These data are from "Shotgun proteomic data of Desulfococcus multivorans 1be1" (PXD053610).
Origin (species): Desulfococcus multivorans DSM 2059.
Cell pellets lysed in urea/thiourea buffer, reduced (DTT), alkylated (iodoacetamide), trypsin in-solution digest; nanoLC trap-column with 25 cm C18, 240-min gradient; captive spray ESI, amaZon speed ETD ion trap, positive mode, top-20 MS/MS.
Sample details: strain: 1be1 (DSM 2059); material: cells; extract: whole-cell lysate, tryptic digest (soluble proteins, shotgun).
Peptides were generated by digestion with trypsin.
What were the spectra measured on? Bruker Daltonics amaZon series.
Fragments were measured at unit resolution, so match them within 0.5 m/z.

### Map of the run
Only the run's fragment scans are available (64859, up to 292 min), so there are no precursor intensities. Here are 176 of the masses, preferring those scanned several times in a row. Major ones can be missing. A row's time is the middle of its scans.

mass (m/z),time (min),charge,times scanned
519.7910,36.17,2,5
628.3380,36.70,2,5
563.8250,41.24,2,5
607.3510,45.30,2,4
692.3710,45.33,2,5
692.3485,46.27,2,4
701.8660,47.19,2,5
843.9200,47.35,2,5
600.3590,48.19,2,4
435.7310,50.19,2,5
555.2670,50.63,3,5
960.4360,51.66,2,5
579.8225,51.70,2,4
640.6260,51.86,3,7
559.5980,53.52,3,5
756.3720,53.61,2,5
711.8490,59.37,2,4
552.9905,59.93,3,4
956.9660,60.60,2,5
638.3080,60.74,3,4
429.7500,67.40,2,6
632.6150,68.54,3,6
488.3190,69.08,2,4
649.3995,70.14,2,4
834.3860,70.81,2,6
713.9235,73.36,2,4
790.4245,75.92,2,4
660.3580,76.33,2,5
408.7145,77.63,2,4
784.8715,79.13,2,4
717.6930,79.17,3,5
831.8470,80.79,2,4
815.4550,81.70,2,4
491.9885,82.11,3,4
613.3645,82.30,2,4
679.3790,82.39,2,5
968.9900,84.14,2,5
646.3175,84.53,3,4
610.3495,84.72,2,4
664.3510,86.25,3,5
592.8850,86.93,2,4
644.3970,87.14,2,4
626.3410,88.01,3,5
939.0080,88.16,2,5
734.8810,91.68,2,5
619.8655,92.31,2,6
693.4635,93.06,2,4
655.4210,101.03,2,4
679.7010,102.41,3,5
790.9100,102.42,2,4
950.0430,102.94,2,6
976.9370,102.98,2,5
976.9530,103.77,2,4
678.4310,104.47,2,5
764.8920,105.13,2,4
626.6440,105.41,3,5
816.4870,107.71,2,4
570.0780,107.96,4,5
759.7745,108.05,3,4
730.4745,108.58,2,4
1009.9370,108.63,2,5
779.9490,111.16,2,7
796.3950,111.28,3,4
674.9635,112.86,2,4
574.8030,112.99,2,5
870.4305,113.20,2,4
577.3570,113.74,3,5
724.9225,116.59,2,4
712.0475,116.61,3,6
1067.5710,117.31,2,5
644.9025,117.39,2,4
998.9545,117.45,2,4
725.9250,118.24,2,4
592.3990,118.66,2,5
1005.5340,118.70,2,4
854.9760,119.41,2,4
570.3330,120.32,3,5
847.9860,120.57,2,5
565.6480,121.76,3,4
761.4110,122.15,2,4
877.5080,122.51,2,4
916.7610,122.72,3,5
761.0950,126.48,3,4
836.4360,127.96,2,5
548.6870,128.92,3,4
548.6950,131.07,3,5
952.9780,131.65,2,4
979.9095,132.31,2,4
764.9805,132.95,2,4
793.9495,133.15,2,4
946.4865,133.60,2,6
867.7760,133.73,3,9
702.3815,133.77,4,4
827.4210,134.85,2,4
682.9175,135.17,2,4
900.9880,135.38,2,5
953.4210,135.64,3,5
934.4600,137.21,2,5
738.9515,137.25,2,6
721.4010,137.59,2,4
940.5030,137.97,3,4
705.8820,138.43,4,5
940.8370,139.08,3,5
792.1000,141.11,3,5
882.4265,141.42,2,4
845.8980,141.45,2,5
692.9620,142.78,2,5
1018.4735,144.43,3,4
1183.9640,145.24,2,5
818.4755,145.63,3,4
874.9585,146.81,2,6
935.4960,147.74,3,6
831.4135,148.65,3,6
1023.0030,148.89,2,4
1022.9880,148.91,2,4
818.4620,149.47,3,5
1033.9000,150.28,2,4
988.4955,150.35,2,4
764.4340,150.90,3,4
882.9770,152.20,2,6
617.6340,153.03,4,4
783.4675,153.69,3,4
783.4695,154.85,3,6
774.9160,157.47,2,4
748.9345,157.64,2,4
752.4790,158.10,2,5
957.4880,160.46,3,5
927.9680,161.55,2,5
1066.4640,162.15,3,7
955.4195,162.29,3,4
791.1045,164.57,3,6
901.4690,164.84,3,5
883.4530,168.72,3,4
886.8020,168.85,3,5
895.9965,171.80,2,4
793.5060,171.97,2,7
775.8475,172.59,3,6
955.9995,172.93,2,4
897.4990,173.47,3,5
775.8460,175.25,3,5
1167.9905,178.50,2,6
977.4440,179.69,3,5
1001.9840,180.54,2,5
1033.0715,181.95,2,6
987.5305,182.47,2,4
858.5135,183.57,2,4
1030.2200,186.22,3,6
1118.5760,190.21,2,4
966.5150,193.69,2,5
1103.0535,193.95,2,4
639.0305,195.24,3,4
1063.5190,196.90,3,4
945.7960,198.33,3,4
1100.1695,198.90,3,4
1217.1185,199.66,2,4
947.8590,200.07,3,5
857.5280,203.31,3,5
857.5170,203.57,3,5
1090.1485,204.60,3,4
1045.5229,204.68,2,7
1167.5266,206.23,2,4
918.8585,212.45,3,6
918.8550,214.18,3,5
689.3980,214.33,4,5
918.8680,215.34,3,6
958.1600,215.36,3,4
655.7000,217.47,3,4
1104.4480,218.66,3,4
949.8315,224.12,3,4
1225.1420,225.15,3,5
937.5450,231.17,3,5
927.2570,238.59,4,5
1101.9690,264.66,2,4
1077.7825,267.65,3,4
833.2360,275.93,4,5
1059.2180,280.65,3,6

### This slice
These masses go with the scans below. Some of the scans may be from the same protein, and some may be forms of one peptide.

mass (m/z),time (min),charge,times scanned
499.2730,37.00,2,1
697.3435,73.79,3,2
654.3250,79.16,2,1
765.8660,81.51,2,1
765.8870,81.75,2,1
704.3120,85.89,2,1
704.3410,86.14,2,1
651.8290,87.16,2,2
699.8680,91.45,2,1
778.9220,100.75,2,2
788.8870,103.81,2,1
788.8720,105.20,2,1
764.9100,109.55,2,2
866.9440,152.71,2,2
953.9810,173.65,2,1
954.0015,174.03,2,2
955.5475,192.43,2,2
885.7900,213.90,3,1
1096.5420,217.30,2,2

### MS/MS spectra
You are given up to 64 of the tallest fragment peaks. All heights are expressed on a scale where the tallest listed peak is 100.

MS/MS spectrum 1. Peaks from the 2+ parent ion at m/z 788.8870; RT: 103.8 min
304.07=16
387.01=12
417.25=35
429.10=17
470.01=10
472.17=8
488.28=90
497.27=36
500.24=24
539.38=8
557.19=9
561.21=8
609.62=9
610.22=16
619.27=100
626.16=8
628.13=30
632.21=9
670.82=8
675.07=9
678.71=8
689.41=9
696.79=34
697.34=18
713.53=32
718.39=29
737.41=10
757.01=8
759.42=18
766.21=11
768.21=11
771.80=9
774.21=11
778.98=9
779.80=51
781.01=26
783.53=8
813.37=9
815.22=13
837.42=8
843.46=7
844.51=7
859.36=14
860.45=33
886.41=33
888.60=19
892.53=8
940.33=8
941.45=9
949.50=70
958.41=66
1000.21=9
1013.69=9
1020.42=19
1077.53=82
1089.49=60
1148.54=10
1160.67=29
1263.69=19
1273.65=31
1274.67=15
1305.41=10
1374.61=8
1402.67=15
Assigned peaks: [(304.07, "y2 +ER"), (417.25, "y3 +L"), (488.28, "y4 +A"), (619.27, "y5 +M"), (718.39, "y6 +V"), (949.50, "y8 +C[Carbamidomethyl]A"), (1020.42, "y9 +A"), (1077.53, "y10 +G"), (1148.54, "y11 +A"), (1263.69, "y12 +D"), (632.21, "y12++"), (696.79, "y13++ +E"), (429.10, "b4"), (500.24, "b5 +A"), (557.19, "b6 +G"), (859.36, "b9 +AC[Carbamidomethyl]A"), (958.41, "b10 +V"), (1089.49, "b11 +M"), (1273.65, "b13 +AL"), (1402.67, "b14 +E"), (610.22, "b7-H2O"), (940.33, "b10-H2O"), (472.17, "a5"), (1374.61, "y13-H2O or a14"), (779.80, "precursor-H2O++"), (1274.67, "b13 M+1")]
Top hit: IAEDAGAC[Carbamidomethyl]AVMALER
Chance of being right: 0.99
Source protein: Pyridoxal 5'-phosphate synthase subunit PdxS (pdxS, S7TWT0)

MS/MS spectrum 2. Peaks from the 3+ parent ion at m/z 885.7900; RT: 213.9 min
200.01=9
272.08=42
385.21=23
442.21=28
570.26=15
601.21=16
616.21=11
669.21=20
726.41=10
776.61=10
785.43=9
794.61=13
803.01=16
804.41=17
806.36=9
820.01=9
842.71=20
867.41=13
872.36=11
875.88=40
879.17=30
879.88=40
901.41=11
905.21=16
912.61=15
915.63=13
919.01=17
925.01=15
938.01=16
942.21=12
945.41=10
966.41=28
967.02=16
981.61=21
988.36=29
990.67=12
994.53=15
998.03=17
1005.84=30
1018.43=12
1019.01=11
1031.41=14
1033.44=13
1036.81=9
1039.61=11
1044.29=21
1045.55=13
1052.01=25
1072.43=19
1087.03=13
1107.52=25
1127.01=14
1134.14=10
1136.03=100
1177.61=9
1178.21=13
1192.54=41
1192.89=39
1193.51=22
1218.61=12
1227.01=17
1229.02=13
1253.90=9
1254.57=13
Assigned peaks: [(272.08, "y2 +PR"), (385.21, "y3 +L"), (442.21, "y4 +G"), (570.26, "y6 +GA"), (669.21, "y7 +V"), (726.41, "y8 +G"), (988.36, "y10 +YV"), (875.88, "y17++"), (1005.84, "y19++ +LF"), (1177.61, "y22++ +VDE"), (1033.44, "b9"), (1072.43, "b20++"), (1107.52, "b21++ +A"), (1136.03, "b22++ +G"), (1192.54, "b23++ +L"), (1127.01, "b22-H2O++"), (879.88, "precursor-H2O+++")]
Top hit: TVTVDELFQEGYDAVYVGVGAGLPR
Chance of being right: 0.90
Source protein: Glutamate synthase (NADPH), homotetrameric (dsmv_1758, S7TY23)

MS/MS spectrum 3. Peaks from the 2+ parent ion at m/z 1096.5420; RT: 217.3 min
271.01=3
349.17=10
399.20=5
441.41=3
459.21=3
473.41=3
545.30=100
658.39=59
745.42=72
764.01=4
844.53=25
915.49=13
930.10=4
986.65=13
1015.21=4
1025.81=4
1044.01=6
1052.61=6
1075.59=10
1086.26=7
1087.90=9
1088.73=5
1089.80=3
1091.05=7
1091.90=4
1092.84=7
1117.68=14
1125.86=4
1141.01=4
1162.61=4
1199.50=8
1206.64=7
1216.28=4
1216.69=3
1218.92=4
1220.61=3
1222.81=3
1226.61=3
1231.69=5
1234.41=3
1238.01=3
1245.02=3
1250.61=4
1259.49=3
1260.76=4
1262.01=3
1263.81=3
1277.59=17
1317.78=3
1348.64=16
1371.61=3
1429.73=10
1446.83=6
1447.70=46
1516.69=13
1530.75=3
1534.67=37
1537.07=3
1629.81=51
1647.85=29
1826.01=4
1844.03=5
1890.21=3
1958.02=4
Assigned peaks: [(349.17, "y3 +MAK"), (545.30, "y5 +PV"), (658.39, "y6 +I"), (745.42, "y7 +S"), (844.53, "y8 +V"), (915.49, "y9 +A"), (986.65, "y10 +A"), (1117.68, "y11 +M"), (1317.78, "y13 +SI"), (1446.83, "y14 +E"), (930.10, "y18++"), (1075.59, "b10"), (1206.64, "b11 +M"), (1277.59, "b12 +A"), (1348.64, "b13 +A"), (1447.70, "b14 +V"), (1534.67, "b15 +S"), (1647.85, "b16 +I"), (1844.03, "b18 +PV"), (1259.49, "b12-H2O"), (1516.69, "b15-H2O"), (1629.81, "b16-H2O"), (1826.01, "b18-H2O"), (1429.73, "b14-H2O or y14-NH3"), (1087.90, "precursor-H2O++")]
Top hit: MSDPAMIESIMAAVSIPVMAK
Chance of being right: 0.99
Source protein: Pyridoxal 5'-phosphate synthase subunit PdxS (pdxS, S7TWT0)

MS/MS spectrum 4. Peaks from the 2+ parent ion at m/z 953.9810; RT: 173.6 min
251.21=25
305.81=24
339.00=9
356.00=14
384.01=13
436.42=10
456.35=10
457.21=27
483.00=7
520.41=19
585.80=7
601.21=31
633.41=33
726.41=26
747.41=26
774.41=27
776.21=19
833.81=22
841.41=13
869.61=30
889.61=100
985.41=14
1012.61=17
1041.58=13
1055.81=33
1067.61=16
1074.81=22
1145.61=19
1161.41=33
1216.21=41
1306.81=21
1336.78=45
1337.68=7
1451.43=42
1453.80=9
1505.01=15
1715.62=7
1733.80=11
Assigned peaks: [(520.41, "y4"), (633.41, "y5 +L"), (833.81, "y7 +SI"), (1067.61, "y9 +YA"), (1336.78, "y12 +PGD"), (1451.43, "y13 +D"), (726.41, "y13++"), (776.21, "y14++ +V"), (456.35, "b5"), (1074.81, "b11"), (1161.41, "b12 +S"), (985.41, "b10-H2O"), (1337.68, "y12 M+1")]
Top hit: VASVVDPGDYASILDVMR
Chance of being right: 0.99
Source protein: AICARFT/IMPCHase bienzyme (dsmv_0224, S7UX99)

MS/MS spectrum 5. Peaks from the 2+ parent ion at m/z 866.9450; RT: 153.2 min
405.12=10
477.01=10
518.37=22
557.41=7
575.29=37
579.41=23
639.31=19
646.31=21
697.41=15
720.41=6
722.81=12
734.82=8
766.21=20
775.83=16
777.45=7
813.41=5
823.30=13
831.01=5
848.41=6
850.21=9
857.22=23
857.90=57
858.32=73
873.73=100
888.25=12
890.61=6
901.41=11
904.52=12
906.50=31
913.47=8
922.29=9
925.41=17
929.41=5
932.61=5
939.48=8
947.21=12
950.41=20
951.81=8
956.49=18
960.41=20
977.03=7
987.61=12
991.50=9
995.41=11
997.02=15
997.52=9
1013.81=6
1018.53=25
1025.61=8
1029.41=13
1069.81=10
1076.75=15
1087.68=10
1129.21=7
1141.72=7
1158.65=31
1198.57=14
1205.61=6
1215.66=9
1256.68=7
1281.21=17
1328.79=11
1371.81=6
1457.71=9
Assigned peaks: [(405.12, "y3 +ETR"), (518.37, "y4 +L"), (575.29, "y5 +G"), (646.31, "y6 +A"), (777.45, "y7 +M"), (906.50, "y8 +E"), (1076.75, "y10 +GL"), (956.49, "b10"), (1087.68, "b11 +M"), (1158.65, "b12 +A"), (1215.66, "b13 +G"), (1328.79, "b14 +L"), (1457.71, "b15 +E"), (557.41, "y5-H2O"), (639.31, "b7-H2O"), (697.41, "b8-NH3"), (939.48, "b10-NH3"), (1141.72, "b12-NH3"), (1198.57, "b13-NH3"), (858.32, "precursor-H2O++")]
Top hit: NLGAAMVGLEMAGLETR
Chance of being right: 0.99
Source protein: Pyridoxal 5'-phosphate synthase subunit PdxS (pdxS, S7TWT0)

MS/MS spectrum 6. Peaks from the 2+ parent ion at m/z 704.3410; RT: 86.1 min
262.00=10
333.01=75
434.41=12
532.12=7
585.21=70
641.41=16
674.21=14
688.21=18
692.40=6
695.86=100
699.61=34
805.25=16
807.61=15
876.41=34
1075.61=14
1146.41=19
Assigned peaks: [(262.00, "y2 +SR"), (333.01, "y3 +A"), (434.41, "y4 +T"), (692.40, "y6 +EE"), (805.25, "y7 +L"), (876.41, "y8 +A"), (532.12, "b5"), (1075.61, "b10"), (1146.41, "b11 +A"), (674.21, "y6-H2O"), (585.21, "b6-H2O"), (688.21, "a7")]
Top hit: GMDDLALEETASR
Chance of being right: 0.99
Source protein: Pyridoxal 5'-phosphate synthase subunit PdxS (pdxS, S7TWT0)

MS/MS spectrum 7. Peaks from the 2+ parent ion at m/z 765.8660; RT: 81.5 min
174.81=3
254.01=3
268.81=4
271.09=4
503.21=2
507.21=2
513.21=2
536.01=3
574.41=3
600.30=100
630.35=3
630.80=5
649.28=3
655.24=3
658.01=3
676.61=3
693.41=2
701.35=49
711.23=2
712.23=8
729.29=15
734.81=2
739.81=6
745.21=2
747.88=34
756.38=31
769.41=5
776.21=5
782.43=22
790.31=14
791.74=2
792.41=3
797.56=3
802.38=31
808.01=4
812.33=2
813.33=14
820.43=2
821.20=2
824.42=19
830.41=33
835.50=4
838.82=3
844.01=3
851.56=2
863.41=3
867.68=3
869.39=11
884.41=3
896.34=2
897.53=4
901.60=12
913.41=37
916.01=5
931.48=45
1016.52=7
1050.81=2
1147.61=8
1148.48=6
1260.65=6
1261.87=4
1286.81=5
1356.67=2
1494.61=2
Assigned peaks: [(503.21, "y4"), (600.30, "y5 +P"), (701.35, "y6 +T"), (802.38, "y7 +T"), (901.60, "y8 +V"), (1016.52, "y9 +D"), (1147.61, "y10 +M"), (574.41, "y10++"), (1260.65, "y11 +I"), (630.80, "y11++"), (271.09, "b3 +NGV"), (630.35, "b6 +IMD"), (729.29, "b7 +V"), (830.41, "b8 +T"), (931.48, "b9 +T"), (1356.67, "b13"), (884.41, "y8-NH3"), (812.33, "b8-H2O"), (813.33, "b8-NH3"), (913.41, "b9-H2O"), (1148.48, "y10 M+1")]
Top hit: NGVIMDVTTPEQAR
Chance of being right: 0.99
Source protein: Pyridoxal 5'-phosphate synthase subunit PdxS (pdxS, S7TWT0)

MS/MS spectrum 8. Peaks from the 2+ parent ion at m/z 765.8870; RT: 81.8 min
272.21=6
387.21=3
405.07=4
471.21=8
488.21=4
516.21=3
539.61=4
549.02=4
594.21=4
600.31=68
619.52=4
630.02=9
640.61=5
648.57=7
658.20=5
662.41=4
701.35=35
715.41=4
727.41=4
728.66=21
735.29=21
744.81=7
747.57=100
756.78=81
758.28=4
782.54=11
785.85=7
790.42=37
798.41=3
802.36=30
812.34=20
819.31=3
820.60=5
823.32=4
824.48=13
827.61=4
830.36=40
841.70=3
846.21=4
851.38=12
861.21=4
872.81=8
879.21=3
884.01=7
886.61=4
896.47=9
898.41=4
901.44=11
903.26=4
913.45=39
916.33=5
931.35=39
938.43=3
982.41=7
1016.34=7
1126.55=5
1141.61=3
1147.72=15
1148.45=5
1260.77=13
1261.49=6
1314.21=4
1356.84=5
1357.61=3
Same precursor as scan 7 and at about the same time. The peaks in common include that scan's b8, b9, y5, y6, y7, y8 and y11.
Assigned peaks: [(600.31, "y5"), (701.35, "y6 +T"), (802.36, "y7 +T"), (901.44, "y8 +V"), (1260.77, "y11 +IMD"), (830.36, "b8"), (931.35, "b9 +T"), (812.34, "b8-H2O"), (913.45, "b9-H2O"), (756.78, "precursor-H2O++")]
Top hit: NGVIMDVTTPEQAR
Chance of being right: 0.99
Source protein: Pyridoxal 5'-phosphate synthase subunit PdxS (pdxS, S7TWT0)

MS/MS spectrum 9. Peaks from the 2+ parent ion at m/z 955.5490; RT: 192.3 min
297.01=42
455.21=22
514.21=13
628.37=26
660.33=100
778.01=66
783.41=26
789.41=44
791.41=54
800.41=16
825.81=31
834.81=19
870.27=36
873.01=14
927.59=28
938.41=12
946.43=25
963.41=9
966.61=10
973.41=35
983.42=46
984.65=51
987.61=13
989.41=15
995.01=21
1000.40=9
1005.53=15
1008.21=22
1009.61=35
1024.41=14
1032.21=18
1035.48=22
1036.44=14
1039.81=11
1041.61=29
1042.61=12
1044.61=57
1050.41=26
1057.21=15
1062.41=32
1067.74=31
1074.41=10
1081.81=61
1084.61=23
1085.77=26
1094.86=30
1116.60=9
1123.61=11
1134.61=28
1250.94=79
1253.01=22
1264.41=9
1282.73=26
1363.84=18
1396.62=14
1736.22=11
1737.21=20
Assigned peaks: [(514.21, "y4"), (628.37, "y5 +N"), (870.27, "y7 +EI"), (983.42, "y8 +I"), (1250.94, "y11 +PGL"), (1363.84, "y12 +I"), (791.41, "y14++ +AF"), (660.33, "b7"), (927.59, "b10 +PGL"), (1282.73, "b13 +IEI"), (1396.62, "b14 +N"), (966.61, "y8-NH3"), (946.43, "precursor-H2O++")]
Top hit: SGLAAFIPGLIEINPEIR
Chance of being right: 0.90
Source protein: AICARFT/IMPCHase bienzyme (dsmv_0224, S7UX99)

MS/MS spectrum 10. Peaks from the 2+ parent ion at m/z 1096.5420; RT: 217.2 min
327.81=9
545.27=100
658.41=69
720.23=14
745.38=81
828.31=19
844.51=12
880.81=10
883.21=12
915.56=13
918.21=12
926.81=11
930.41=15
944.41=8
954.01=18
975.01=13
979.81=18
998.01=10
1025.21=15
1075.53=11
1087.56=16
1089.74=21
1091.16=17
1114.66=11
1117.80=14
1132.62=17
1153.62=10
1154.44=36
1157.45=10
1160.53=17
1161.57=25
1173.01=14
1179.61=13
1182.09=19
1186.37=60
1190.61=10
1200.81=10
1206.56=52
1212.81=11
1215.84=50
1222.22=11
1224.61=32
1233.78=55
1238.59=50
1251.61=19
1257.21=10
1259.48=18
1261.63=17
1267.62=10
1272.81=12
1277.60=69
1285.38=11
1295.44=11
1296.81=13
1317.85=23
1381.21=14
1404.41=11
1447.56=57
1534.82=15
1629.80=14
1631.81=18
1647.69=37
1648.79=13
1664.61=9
Same precursor as scan 3 and at about the same time. The peaks in common include scan 3's b16, y5, y6, y7, y8, y9, y11 and y13.
Assigned peaks: [(545.27, "y5"), (658.41, "y6 +I"), (745.38, "y7 +S"), (844.51, "y8 +V"), (915.56, "y9 +A"), (1117.80, "y11 +MA"), (1317.85, "y13 +SI"), (1075.53, "b10"), (1206.56, "b11 +M"), (1277.60, "b12 +A"), (1447.56, "b14 +AV"), (1534.82, "b15 +S"), (1647.69, "b16 +I"), (944.41, "b9-H2O"), (1259.48, "b12-H2O"), (1629.80, "b16-H2O"), (1087.56, "precursor-H2O++"), (1648.79, "b16 M+1")]
Top hit: MSDPAMIESIMAAVSIPVMAK
Chance of being right: 0.90
Source protein: Pyridoxal 5'-phosphate synthase subunit PdxS (pdxS, S7TWT0)

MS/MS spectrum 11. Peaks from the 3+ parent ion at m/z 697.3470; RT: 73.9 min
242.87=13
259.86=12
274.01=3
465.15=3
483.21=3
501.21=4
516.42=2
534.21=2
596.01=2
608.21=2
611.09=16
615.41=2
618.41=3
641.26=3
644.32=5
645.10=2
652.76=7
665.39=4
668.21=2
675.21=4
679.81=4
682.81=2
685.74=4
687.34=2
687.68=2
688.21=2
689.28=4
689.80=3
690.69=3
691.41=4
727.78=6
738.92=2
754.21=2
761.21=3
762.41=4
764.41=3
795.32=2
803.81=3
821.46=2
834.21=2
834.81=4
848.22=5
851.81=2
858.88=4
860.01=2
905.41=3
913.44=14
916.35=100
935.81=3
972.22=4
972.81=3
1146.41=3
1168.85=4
Assigned peaks: [(618.41, "y10++"), (916.35, "y15++"), (611.09, "y15+++"), (259.86, "b2 +VC[Carbamidomethyl]"), (665.39, "b11++")]
Top hit: VC[Carbamidomethyl]PQEIQC[Carbamidomethyl]EGQC[Carbamidomethyl]VLNKK
Chance of being right: 0.90
Source protein: Glutamate synthase (NADPH), homotetrameric (dsmv_1758, S7TY23)

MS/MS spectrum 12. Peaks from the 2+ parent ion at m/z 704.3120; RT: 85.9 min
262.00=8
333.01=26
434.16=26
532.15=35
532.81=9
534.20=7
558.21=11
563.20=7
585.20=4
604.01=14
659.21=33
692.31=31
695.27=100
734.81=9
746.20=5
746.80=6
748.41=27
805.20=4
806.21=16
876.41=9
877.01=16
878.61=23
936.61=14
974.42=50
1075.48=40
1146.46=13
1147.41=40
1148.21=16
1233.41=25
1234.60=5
Same precursor as scan 6 and at about the same time. The peaks in common include scan 6's b5, b10, b11, y2, y3, y4, y6 and y8.
Assigned peaks: [(262.00, "y2 +SR"), (333.01, "y3 +A"), (434.16, "y4 +T"), (563.20, "y5 +E"), (692.31, "y6 +E"), (876.41, "y8 +AL"), (532.15, "b5"), (974.42, "b9"), (1075.48, "b10 +T"), (1146.46, "b11 +A"), (1233.41, "b12 +S"), (585.20, "b6-H2O"), (695.27, "precursor-H2O++"), (1234.60, "b12 M+1")]
Top hit: GMDDLALEETASR
Chance of being right: 0.99
Source protein: Pyridoxal 5'-phosphate synthase subunit PdxS (pdxS, S7TWT0)

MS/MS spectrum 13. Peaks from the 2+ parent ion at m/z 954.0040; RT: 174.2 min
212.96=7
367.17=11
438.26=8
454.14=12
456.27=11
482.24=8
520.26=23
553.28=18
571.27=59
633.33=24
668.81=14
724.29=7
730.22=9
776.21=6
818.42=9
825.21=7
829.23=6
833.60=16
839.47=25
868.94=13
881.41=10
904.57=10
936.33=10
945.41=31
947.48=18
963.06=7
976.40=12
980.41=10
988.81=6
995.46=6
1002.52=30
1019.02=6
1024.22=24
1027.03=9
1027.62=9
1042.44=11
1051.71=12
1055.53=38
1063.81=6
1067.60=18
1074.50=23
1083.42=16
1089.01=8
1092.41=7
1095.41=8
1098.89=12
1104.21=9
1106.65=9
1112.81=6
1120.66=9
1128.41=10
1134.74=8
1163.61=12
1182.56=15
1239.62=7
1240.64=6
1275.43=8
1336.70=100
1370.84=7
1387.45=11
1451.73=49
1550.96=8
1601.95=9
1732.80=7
Same precursor as scan 4. Shared peaks include scan 4's b11, y4, y5, y7, y9, y12, y13 and y14++.
Assigned peaks: [(520.26, "y4"), (633.33, "y5 +L"), (833.60, "y7 +SI"), (1067.60, "y9 +YA"), (1182.56, "y10 +D"), (1239.62, "y11 +G"), (1336.70, "y12 +P"), (668.81, "y12++"), (1451.73, "y13 +D"), (776.21, "y14++ +V"), (868.94, "y16++ +SV"), (456.27, "b5"), (571.27, "b6 +D"), (1074.50, "b11"), (1601.95, "b16"), (1732.80, "b17 +M"), (438.26, "b5-H2O"), (553.28, "b6-H2O"), (904.57, "y8 or y17++"), (945.41, "precursor-H2O++"), (1240.64, "y11 M+1")]
Top hit: VASVVDPGDYASILDVMR
Chance of being right: 0.99
Source protein: AICARFT/IMPCHase bienzyme (dsmv_0224, S7UX99)

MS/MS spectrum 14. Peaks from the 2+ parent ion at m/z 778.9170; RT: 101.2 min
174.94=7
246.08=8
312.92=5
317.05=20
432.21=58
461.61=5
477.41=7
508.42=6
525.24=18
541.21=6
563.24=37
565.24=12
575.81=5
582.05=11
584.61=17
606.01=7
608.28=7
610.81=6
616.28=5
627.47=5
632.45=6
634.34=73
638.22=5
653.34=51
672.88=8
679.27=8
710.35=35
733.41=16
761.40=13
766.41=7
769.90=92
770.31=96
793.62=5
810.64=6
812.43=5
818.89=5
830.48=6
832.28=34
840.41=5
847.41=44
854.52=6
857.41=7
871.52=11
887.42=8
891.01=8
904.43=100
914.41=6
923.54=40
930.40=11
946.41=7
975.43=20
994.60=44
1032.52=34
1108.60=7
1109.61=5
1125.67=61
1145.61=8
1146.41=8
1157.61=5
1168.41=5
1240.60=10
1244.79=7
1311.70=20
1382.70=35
Assigned peaks: [(246.08, "y2 +AR"), (317.05, "y3 +A"), (432.21, "y4 +D"), (563.24, "y5 +M"), (634.34, "y6 +A"), (733.41, "y7 +V"), (847.41, "y8 +N"), (904.43, "y9 +G"), (975.43, "y10 +A"), (1032.52, "y11 +G"), (1145.61, "y12 +L"), (1244.79, "y13 +V"), (525.24, "b5"), (653.34, "b7 +GA"), (710.35, "b8 +G"), (923.54, "b10 +NV"), (994.60, "b11 +A"), (1125.67, "b12 +M"), (1240.60, "b13 +D"), (1311.70, "b14 +A"), (1382.70, "b15 +A"), (616.28, "y6-H2O"), (830.48, "y8-NH3"), (887.42, "y9-NH3"), (565.24, "b6-NH3"), (1108.60, "b12-NH3"), (770.31, "precursor-H2O++"), (1109.61, "b12-NH3 M+1")]
Top hit: NVVVLGAGNVAMDAAR
Chance of being right: 0.99
Source protein: Glutamate synthase (NADPH), homotetrameric (dsmv_1758, S7TY23)

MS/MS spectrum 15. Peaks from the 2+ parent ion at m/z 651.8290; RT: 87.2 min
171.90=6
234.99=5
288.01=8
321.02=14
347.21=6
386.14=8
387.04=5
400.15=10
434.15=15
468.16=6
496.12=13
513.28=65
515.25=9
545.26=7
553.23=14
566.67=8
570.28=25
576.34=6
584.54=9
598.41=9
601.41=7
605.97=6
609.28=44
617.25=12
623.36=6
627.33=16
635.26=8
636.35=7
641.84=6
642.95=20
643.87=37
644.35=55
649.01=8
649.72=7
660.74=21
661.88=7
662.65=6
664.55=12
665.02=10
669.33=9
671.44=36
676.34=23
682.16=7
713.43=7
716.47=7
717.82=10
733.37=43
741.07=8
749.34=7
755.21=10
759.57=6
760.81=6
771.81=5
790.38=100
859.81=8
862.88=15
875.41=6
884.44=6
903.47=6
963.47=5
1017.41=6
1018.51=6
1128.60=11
Assigned peaks: [(676.34, "y5"), (733.37, "y6 +G"), (790.38, "y7 +G"), (903.47, "y8 +I"), (623.36, "y11++ +NID"), (400.15, "b4"), (513.28, "b5 +I"), (570.28, "b6 +G"), (627.33, "b7 +G"), (884.44, "b9 +PC[Carbamidomethyl]"), (1128.60, "b11 +MI"), (496.12, "b5-NH3"), (553.23, "b6-NH3"), (609.28, "b7-H2O"), (642.95, "precursor-H2O++")]
Top hit: GNIDIGGPC[Carbamidomethyl]MIR
Chance of being right: 0.99
Source protein: AICARFT/IMPCHase bienzyme (dsmv_0224, S7UX99)

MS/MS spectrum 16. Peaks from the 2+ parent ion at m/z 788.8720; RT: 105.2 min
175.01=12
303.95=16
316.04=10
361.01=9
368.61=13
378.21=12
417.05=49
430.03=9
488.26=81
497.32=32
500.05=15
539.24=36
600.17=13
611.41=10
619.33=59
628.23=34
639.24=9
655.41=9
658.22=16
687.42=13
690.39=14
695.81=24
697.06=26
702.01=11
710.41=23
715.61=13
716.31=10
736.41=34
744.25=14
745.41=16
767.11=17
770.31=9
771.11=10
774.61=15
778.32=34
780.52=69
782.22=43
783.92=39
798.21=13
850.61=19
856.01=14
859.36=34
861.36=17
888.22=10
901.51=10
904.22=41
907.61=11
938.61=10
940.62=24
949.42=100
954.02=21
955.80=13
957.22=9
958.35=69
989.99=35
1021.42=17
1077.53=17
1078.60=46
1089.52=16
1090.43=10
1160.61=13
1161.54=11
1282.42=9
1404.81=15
Same precursor as scan 1. Shared peaks include scan 1's b10, b11, y3, y4, y5, y8, y10 and y13++.
Assigned peaks: [(175.01, "y1 +R"), (417.05, "y3 +LE"), (488.26, "y4 +A"), (619.33, "y5 +M"), (949.42, "y8 +C[Carbamidomethyl]AV"), (1077.53, "y10 +GA"), (697.06, "y13++ +EDA"), (628.23, "b7"), (859.36, "b9 +C[Carbamidomethyl]A"), (958.35, "b10 +V"), (1089.52, "b11 +M"), (1160.61, "b12 +A"), (770.31, "b8-H2O"), (539.24, "b6-H2O or y10++"), (1090.43, "b11 M+1"), (1161.54, "b12 M+1")]
Top hit: IAEDAGAC[Carbamidomethyl]AVMALER
Chance of being right: 0.99
Source protein: Pyridoxal 5'-phosphate synthase subunit PdxS (pdxS, S7TWT0)

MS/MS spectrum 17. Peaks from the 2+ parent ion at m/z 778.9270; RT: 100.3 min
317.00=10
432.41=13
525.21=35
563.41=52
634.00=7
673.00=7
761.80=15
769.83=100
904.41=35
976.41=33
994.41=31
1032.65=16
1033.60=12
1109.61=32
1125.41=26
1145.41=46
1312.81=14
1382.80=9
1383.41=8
The same precursor as scan 14. Recurring here: scan 14's b15, y3, y4, y5, y6, y9, y11 and y12.
Assigned peaks: [(317.00, "y3 +AAR"), (432.41, "y4 +D"), (563.41, "y5 +M"), (634.00, "y6 +A"), (904.41, "y9 +GNV"), (1032.65, "y11 +GA"), (1145.41, "y12 +L"), (525.21, "b5"), (994.41, "b11"), (1125.41, "b12 +M"), (1382.80, "b15 +DAA"), (976.41, "b11-H2O"), (769.83, "precursor-H2O++"), (1033.60, "y11 M+1")]
Top hit: NVVVLGAGNVAMDAAR
Chance of being right: 0.99
Source protein: Glutamate synthase (NADPH), homotetrameric (dsmv_1758, S7TY23)

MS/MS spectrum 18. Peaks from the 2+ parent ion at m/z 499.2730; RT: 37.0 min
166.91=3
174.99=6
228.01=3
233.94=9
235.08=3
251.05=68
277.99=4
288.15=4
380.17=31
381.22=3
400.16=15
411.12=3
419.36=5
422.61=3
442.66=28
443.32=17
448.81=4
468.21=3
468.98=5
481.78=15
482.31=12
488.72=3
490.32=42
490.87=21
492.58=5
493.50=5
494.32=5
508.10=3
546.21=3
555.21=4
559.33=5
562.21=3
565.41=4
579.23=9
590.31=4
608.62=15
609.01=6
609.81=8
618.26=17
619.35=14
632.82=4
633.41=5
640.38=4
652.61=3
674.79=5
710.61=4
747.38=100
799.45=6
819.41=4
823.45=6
Assigned peaks: [(174.99, "y1 +R"), (288.15, "y2 +L"), (618.26, "y6"), (747.38, "y7 +E"), (442.66, "y8++ +H"), (251.05, "b2 +IH"), (380.17, "b3 +E"), (508.10, "b5 +GA"), (579.23, "b6 +A"), (823.45, "b8 +ML"), (381.22, "b3 M+1")]
Top hit: IHEGAAMLR
Chance of being right: 0.95
Source protein: Pyridoxal 5'-phosphate synthase subunit PdxS (pdxS, S7TWT0)

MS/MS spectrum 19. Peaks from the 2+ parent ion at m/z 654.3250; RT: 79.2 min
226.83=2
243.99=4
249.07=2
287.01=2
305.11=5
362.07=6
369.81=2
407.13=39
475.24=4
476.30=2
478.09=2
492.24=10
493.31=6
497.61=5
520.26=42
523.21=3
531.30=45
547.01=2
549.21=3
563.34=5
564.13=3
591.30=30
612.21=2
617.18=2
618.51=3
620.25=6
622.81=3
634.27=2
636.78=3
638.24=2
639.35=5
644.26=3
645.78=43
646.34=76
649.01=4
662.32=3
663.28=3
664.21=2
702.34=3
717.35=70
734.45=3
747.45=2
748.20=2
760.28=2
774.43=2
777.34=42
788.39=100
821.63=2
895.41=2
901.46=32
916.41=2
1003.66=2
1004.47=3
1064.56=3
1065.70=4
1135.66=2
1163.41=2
Assigned peaks: [(305.11, "y3 +TGK"), (531.30, "y5 +PE"), (646.34, "y6 +D"), (717.35, "y7 +A"), (788.39, "y8 +A"), (901.46, "y9 +I"), (1064.56, "y10 +Y"), (243.99, "b2 +WG"), (407.13, "b3 +Y"), (520.26, "b4 +I"), (591.30, "b5 +A"), (662.32, "b6 +A"), (777.34, "b7 +D"), (644.26, "b6-H2O"), (492.24, "a4"), (563.34, "a5"), (645.78, "precursor-H2O++")]
Top hit: WGYIAADPETGK
Chance of being right: 0.99
Source protein: Glutamate synthase (NADPH), homotetrameric (dsmv_1758, S7TY23)

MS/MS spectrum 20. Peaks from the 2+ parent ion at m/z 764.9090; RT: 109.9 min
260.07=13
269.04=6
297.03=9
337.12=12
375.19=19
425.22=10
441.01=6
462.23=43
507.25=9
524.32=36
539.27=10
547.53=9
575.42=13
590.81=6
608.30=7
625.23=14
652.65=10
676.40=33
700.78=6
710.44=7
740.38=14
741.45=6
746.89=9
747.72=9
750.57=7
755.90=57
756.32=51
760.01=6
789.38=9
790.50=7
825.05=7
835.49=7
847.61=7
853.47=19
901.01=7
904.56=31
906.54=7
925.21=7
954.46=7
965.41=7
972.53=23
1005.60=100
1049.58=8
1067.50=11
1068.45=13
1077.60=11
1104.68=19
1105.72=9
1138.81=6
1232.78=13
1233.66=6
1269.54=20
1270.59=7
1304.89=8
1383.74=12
Assigned peaks: [(260.07, "y2 +IK"), (375.19, "y3 +D"), (462.23, "y4 +S"), (575.42, "y5 +L"), (676.40, "y6 +T"), (789.38, "y7 +L"), (904.56, "y8 +D"), (1005.60, "y9 +T"), (1104.68, "y10 +V"), (1232.78, "y11 +Q"), (652.65, "y12++ +A"), (297.03, "b4"), (425.22, "b5 +Q"), (524.32, "b6 +V"), (625.23, "b7 +T"), (740.38, "b8 +D"), (853.47, "b9 +L"), (954.46, "b10 +T"), (1067.50, "b11 +L"), (1269.54, "b13 +SD"), (507.25, "b6-NH3"), (608.30, "b7-NH3"), (835.49, "b9-H2O"), (1049.58, "b11-H2O"), (269.04, "a4"), (755.90, "precursor-H2O++"), (741.45, "b8 M+1"), (1105.72, "y10 M+1"), (1233.66, "y11 M+1"), (1270.59, "b13 M+1")]
Top hit: GPAAQVTDLTLSDIK
Chance of being right: 0.99
Source protein: DUF4178 domain-containing protein (dsmv_0985, S7VDY8)

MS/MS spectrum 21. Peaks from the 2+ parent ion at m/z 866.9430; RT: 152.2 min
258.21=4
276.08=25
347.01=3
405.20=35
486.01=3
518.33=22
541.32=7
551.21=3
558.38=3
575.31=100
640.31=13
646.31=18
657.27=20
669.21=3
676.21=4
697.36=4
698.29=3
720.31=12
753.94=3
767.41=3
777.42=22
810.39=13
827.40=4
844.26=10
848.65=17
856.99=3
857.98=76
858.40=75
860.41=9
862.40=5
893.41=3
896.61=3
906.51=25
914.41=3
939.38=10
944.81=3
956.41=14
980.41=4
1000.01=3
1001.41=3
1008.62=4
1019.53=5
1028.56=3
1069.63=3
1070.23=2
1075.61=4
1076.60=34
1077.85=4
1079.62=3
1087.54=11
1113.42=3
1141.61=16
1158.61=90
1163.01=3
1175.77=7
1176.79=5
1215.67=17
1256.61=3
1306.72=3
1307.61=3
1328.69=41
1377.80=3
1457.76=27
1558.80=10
The same precursor as scan 5. The peaks in common include scan 5's b15, y3, y4, y5, y6, y7, y8 and y10.
Assigned peaks: [(276.08, "y2 +TR"), (405.20, "y3 +E"), (518.33, "y4 +L"), (575.31, "y5 +G"), (646.31, "y6 +A"), (777.42, "y7 +M"), (906.51, "y8 +E"), (1019.53, "y9 +L"), (1076.60, "y10 +G"), (1175.77, "y11 +V"), (1306.72, "y12 +M"), (1377.80, "y13 +A"), (657.27, "b7"), (827.40, "b9 +GL"), (956.41, "b10 +E"), (1087.54, "b11 +M"), (1158.61, "b12 +A"), (1215.67, "b13 +G"), (1328.69, "b14 +L"), (1457.76, "b15 +E"), (1558.80, "b16 +T"), (258.21, "y2-H2O"), (541.32, "b6-NH3"), (640.31, "b7-NH3"), (697.36, "b8-NH3"), (810.39, "b9-NH3"), (939.38, "b10-NH3"), (1069.63, "b11-H2O"), (1141.61, "b12-NH3"), (857.98, "precursor-H2O++"), (1176.79, "y11 M+1")]
Top hit: NLGAAMVGLEMAGLETR
Chance of being right: 0.99
Source protein: Pyridoxal 5'-phosphate synthase subunit PdxS (pdxS, S7TWT0)

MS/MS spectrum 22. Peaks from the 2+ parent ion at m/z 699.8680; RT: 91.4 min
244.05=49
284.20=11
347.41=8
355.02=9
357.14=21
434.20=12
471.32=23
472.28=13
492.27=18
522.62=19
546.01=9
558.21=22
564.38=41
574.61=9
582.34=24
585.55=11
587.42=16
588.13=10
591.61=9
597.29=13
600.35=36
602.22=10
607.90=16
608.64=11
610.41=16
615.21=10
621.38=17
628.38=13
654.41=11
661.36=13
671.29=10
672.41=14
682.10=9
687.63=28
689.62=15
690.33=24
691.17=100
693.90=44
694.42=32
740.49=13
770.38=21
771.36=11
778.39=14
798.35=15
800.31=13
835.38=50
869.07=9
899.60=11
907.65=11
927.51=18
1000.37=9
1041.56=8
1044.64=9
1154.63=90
Assigned peaks: [(564.38, "y4"), (778.39, "y6 +VD"), (1044.64, "y8 +HE"), (558.21, "y9++ +A"), (607.90, "y10++ +V"), (284.20, "b3 +AIV"), (492.27, "b5 +AH"), (621.38, "b6 +E"), (835.38, "b8 +VD"), (661.36, "y5-H2O"), (691.17, "precursor-H2O++")]
Top hit: AIVAHEVDFLER
Chance of being right: 0.99
Source protein: Glutamate synthase (NADPH), homotetrameric (dsmv_1758, S7TY23)

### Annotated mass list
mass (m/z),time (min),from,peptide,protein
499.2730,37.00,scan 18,IHEGAAMLR,pdxS
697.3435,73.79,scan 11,VC[Carbamidomethyl]PQEIQC[Carbamidomethyl]EGQC[Carbamidomethyl]VLNKK,"Glutamate synthase (NADPH), homotetrameric (S7TY23)"
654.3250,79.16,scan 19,WGYIAADPETGK,"Glutamate synthase (NADPH), homotetrameric (S7TY23)"
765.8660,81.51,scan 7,NGVIMDVTTPEQAR,pdxS
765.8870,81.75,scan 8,NGVIMDVTTPEQAR,pdxS
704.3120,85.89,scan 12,GMDDLALEETASR,pdxS
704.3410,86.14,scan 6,GMDDLALEETASR,pdxS
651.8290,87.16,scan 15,GNIDIGGPC[Carbamidomethyl]MIR,AICARFT/IMPCHase bienzyme (S7UX99)
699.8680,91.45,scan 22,AIVAHEVDFLER,"Glutamate synthase (NADPH), homotetrameric (S7TY23)"
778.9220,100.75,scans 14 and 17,NVVVLGAGNVAMDAAR,"Glutamate synthase (NADPH), homotetrameric (S7TY23)"
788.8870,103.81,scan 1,IAEDAGAC[Carbamidomethyl]AVMALER,pdxS
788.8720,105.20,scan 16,IAEDAGAC[Carbamidomethyl]AVMALER,pdxS
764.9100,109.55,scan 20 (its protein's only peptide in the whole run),GPAAQVTDLTLSDIK,DUF4178 domain-containing protein (S7VDY8) (rests on one peptide)
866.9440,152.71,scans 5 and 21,NLGAAMVGLEMAGLETR,pdxS
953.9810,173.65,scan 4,VASVVDPGDYASILDVMR,AICARFT/IMPCHase bienzyme (S7UX99)
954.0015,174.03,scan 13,VASVVDPGDYASILDVMR,AICARFT/IMPCHase bienzyme (S7UX99)
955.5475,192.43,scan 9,SGLAAFIPGLIEINPEIR,AICARFT/IMPCHase bienzyme (S7UX99)
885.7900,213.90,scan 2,TVTVDELFQEGYDAVYVGVGAGLPR,"Glutamate synthase (NADPH), homotetrameric (S7TY23)"
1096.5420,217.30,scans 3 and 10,MSDPAMIESIMAAVSIPVMAK,pdxS

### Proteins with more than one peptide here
- Scans 1, 3, 5, 6, 7, 8, 10, 12, 16, 18 and 21: 6 peptides of Pyridoxal 5'-phosphate synthase subunit PdxS (pdxS, S7TWT0). These scans cover residues 16-44, 58-78, 136-144, 173-185 and 267-283 of its 289 residues.
- Scans 2, 11, 14, 17, 19 and 22: 5 peptides of Glutamate synthase (NADPH), homotetrameric (dsmv_1758, S7TY23). These scans cover residues 97-113, 197-208, 222-246, 288-303 and 418-429 of its 470 residues.
- Scans 4, 9, 13 and 15: 3 peptides of AICARFT/IMPCHase bienzyme (dsmv_0224, S7UX99). These scans cover residues 62-79, 177-188 and 197-214 of its 264 residues.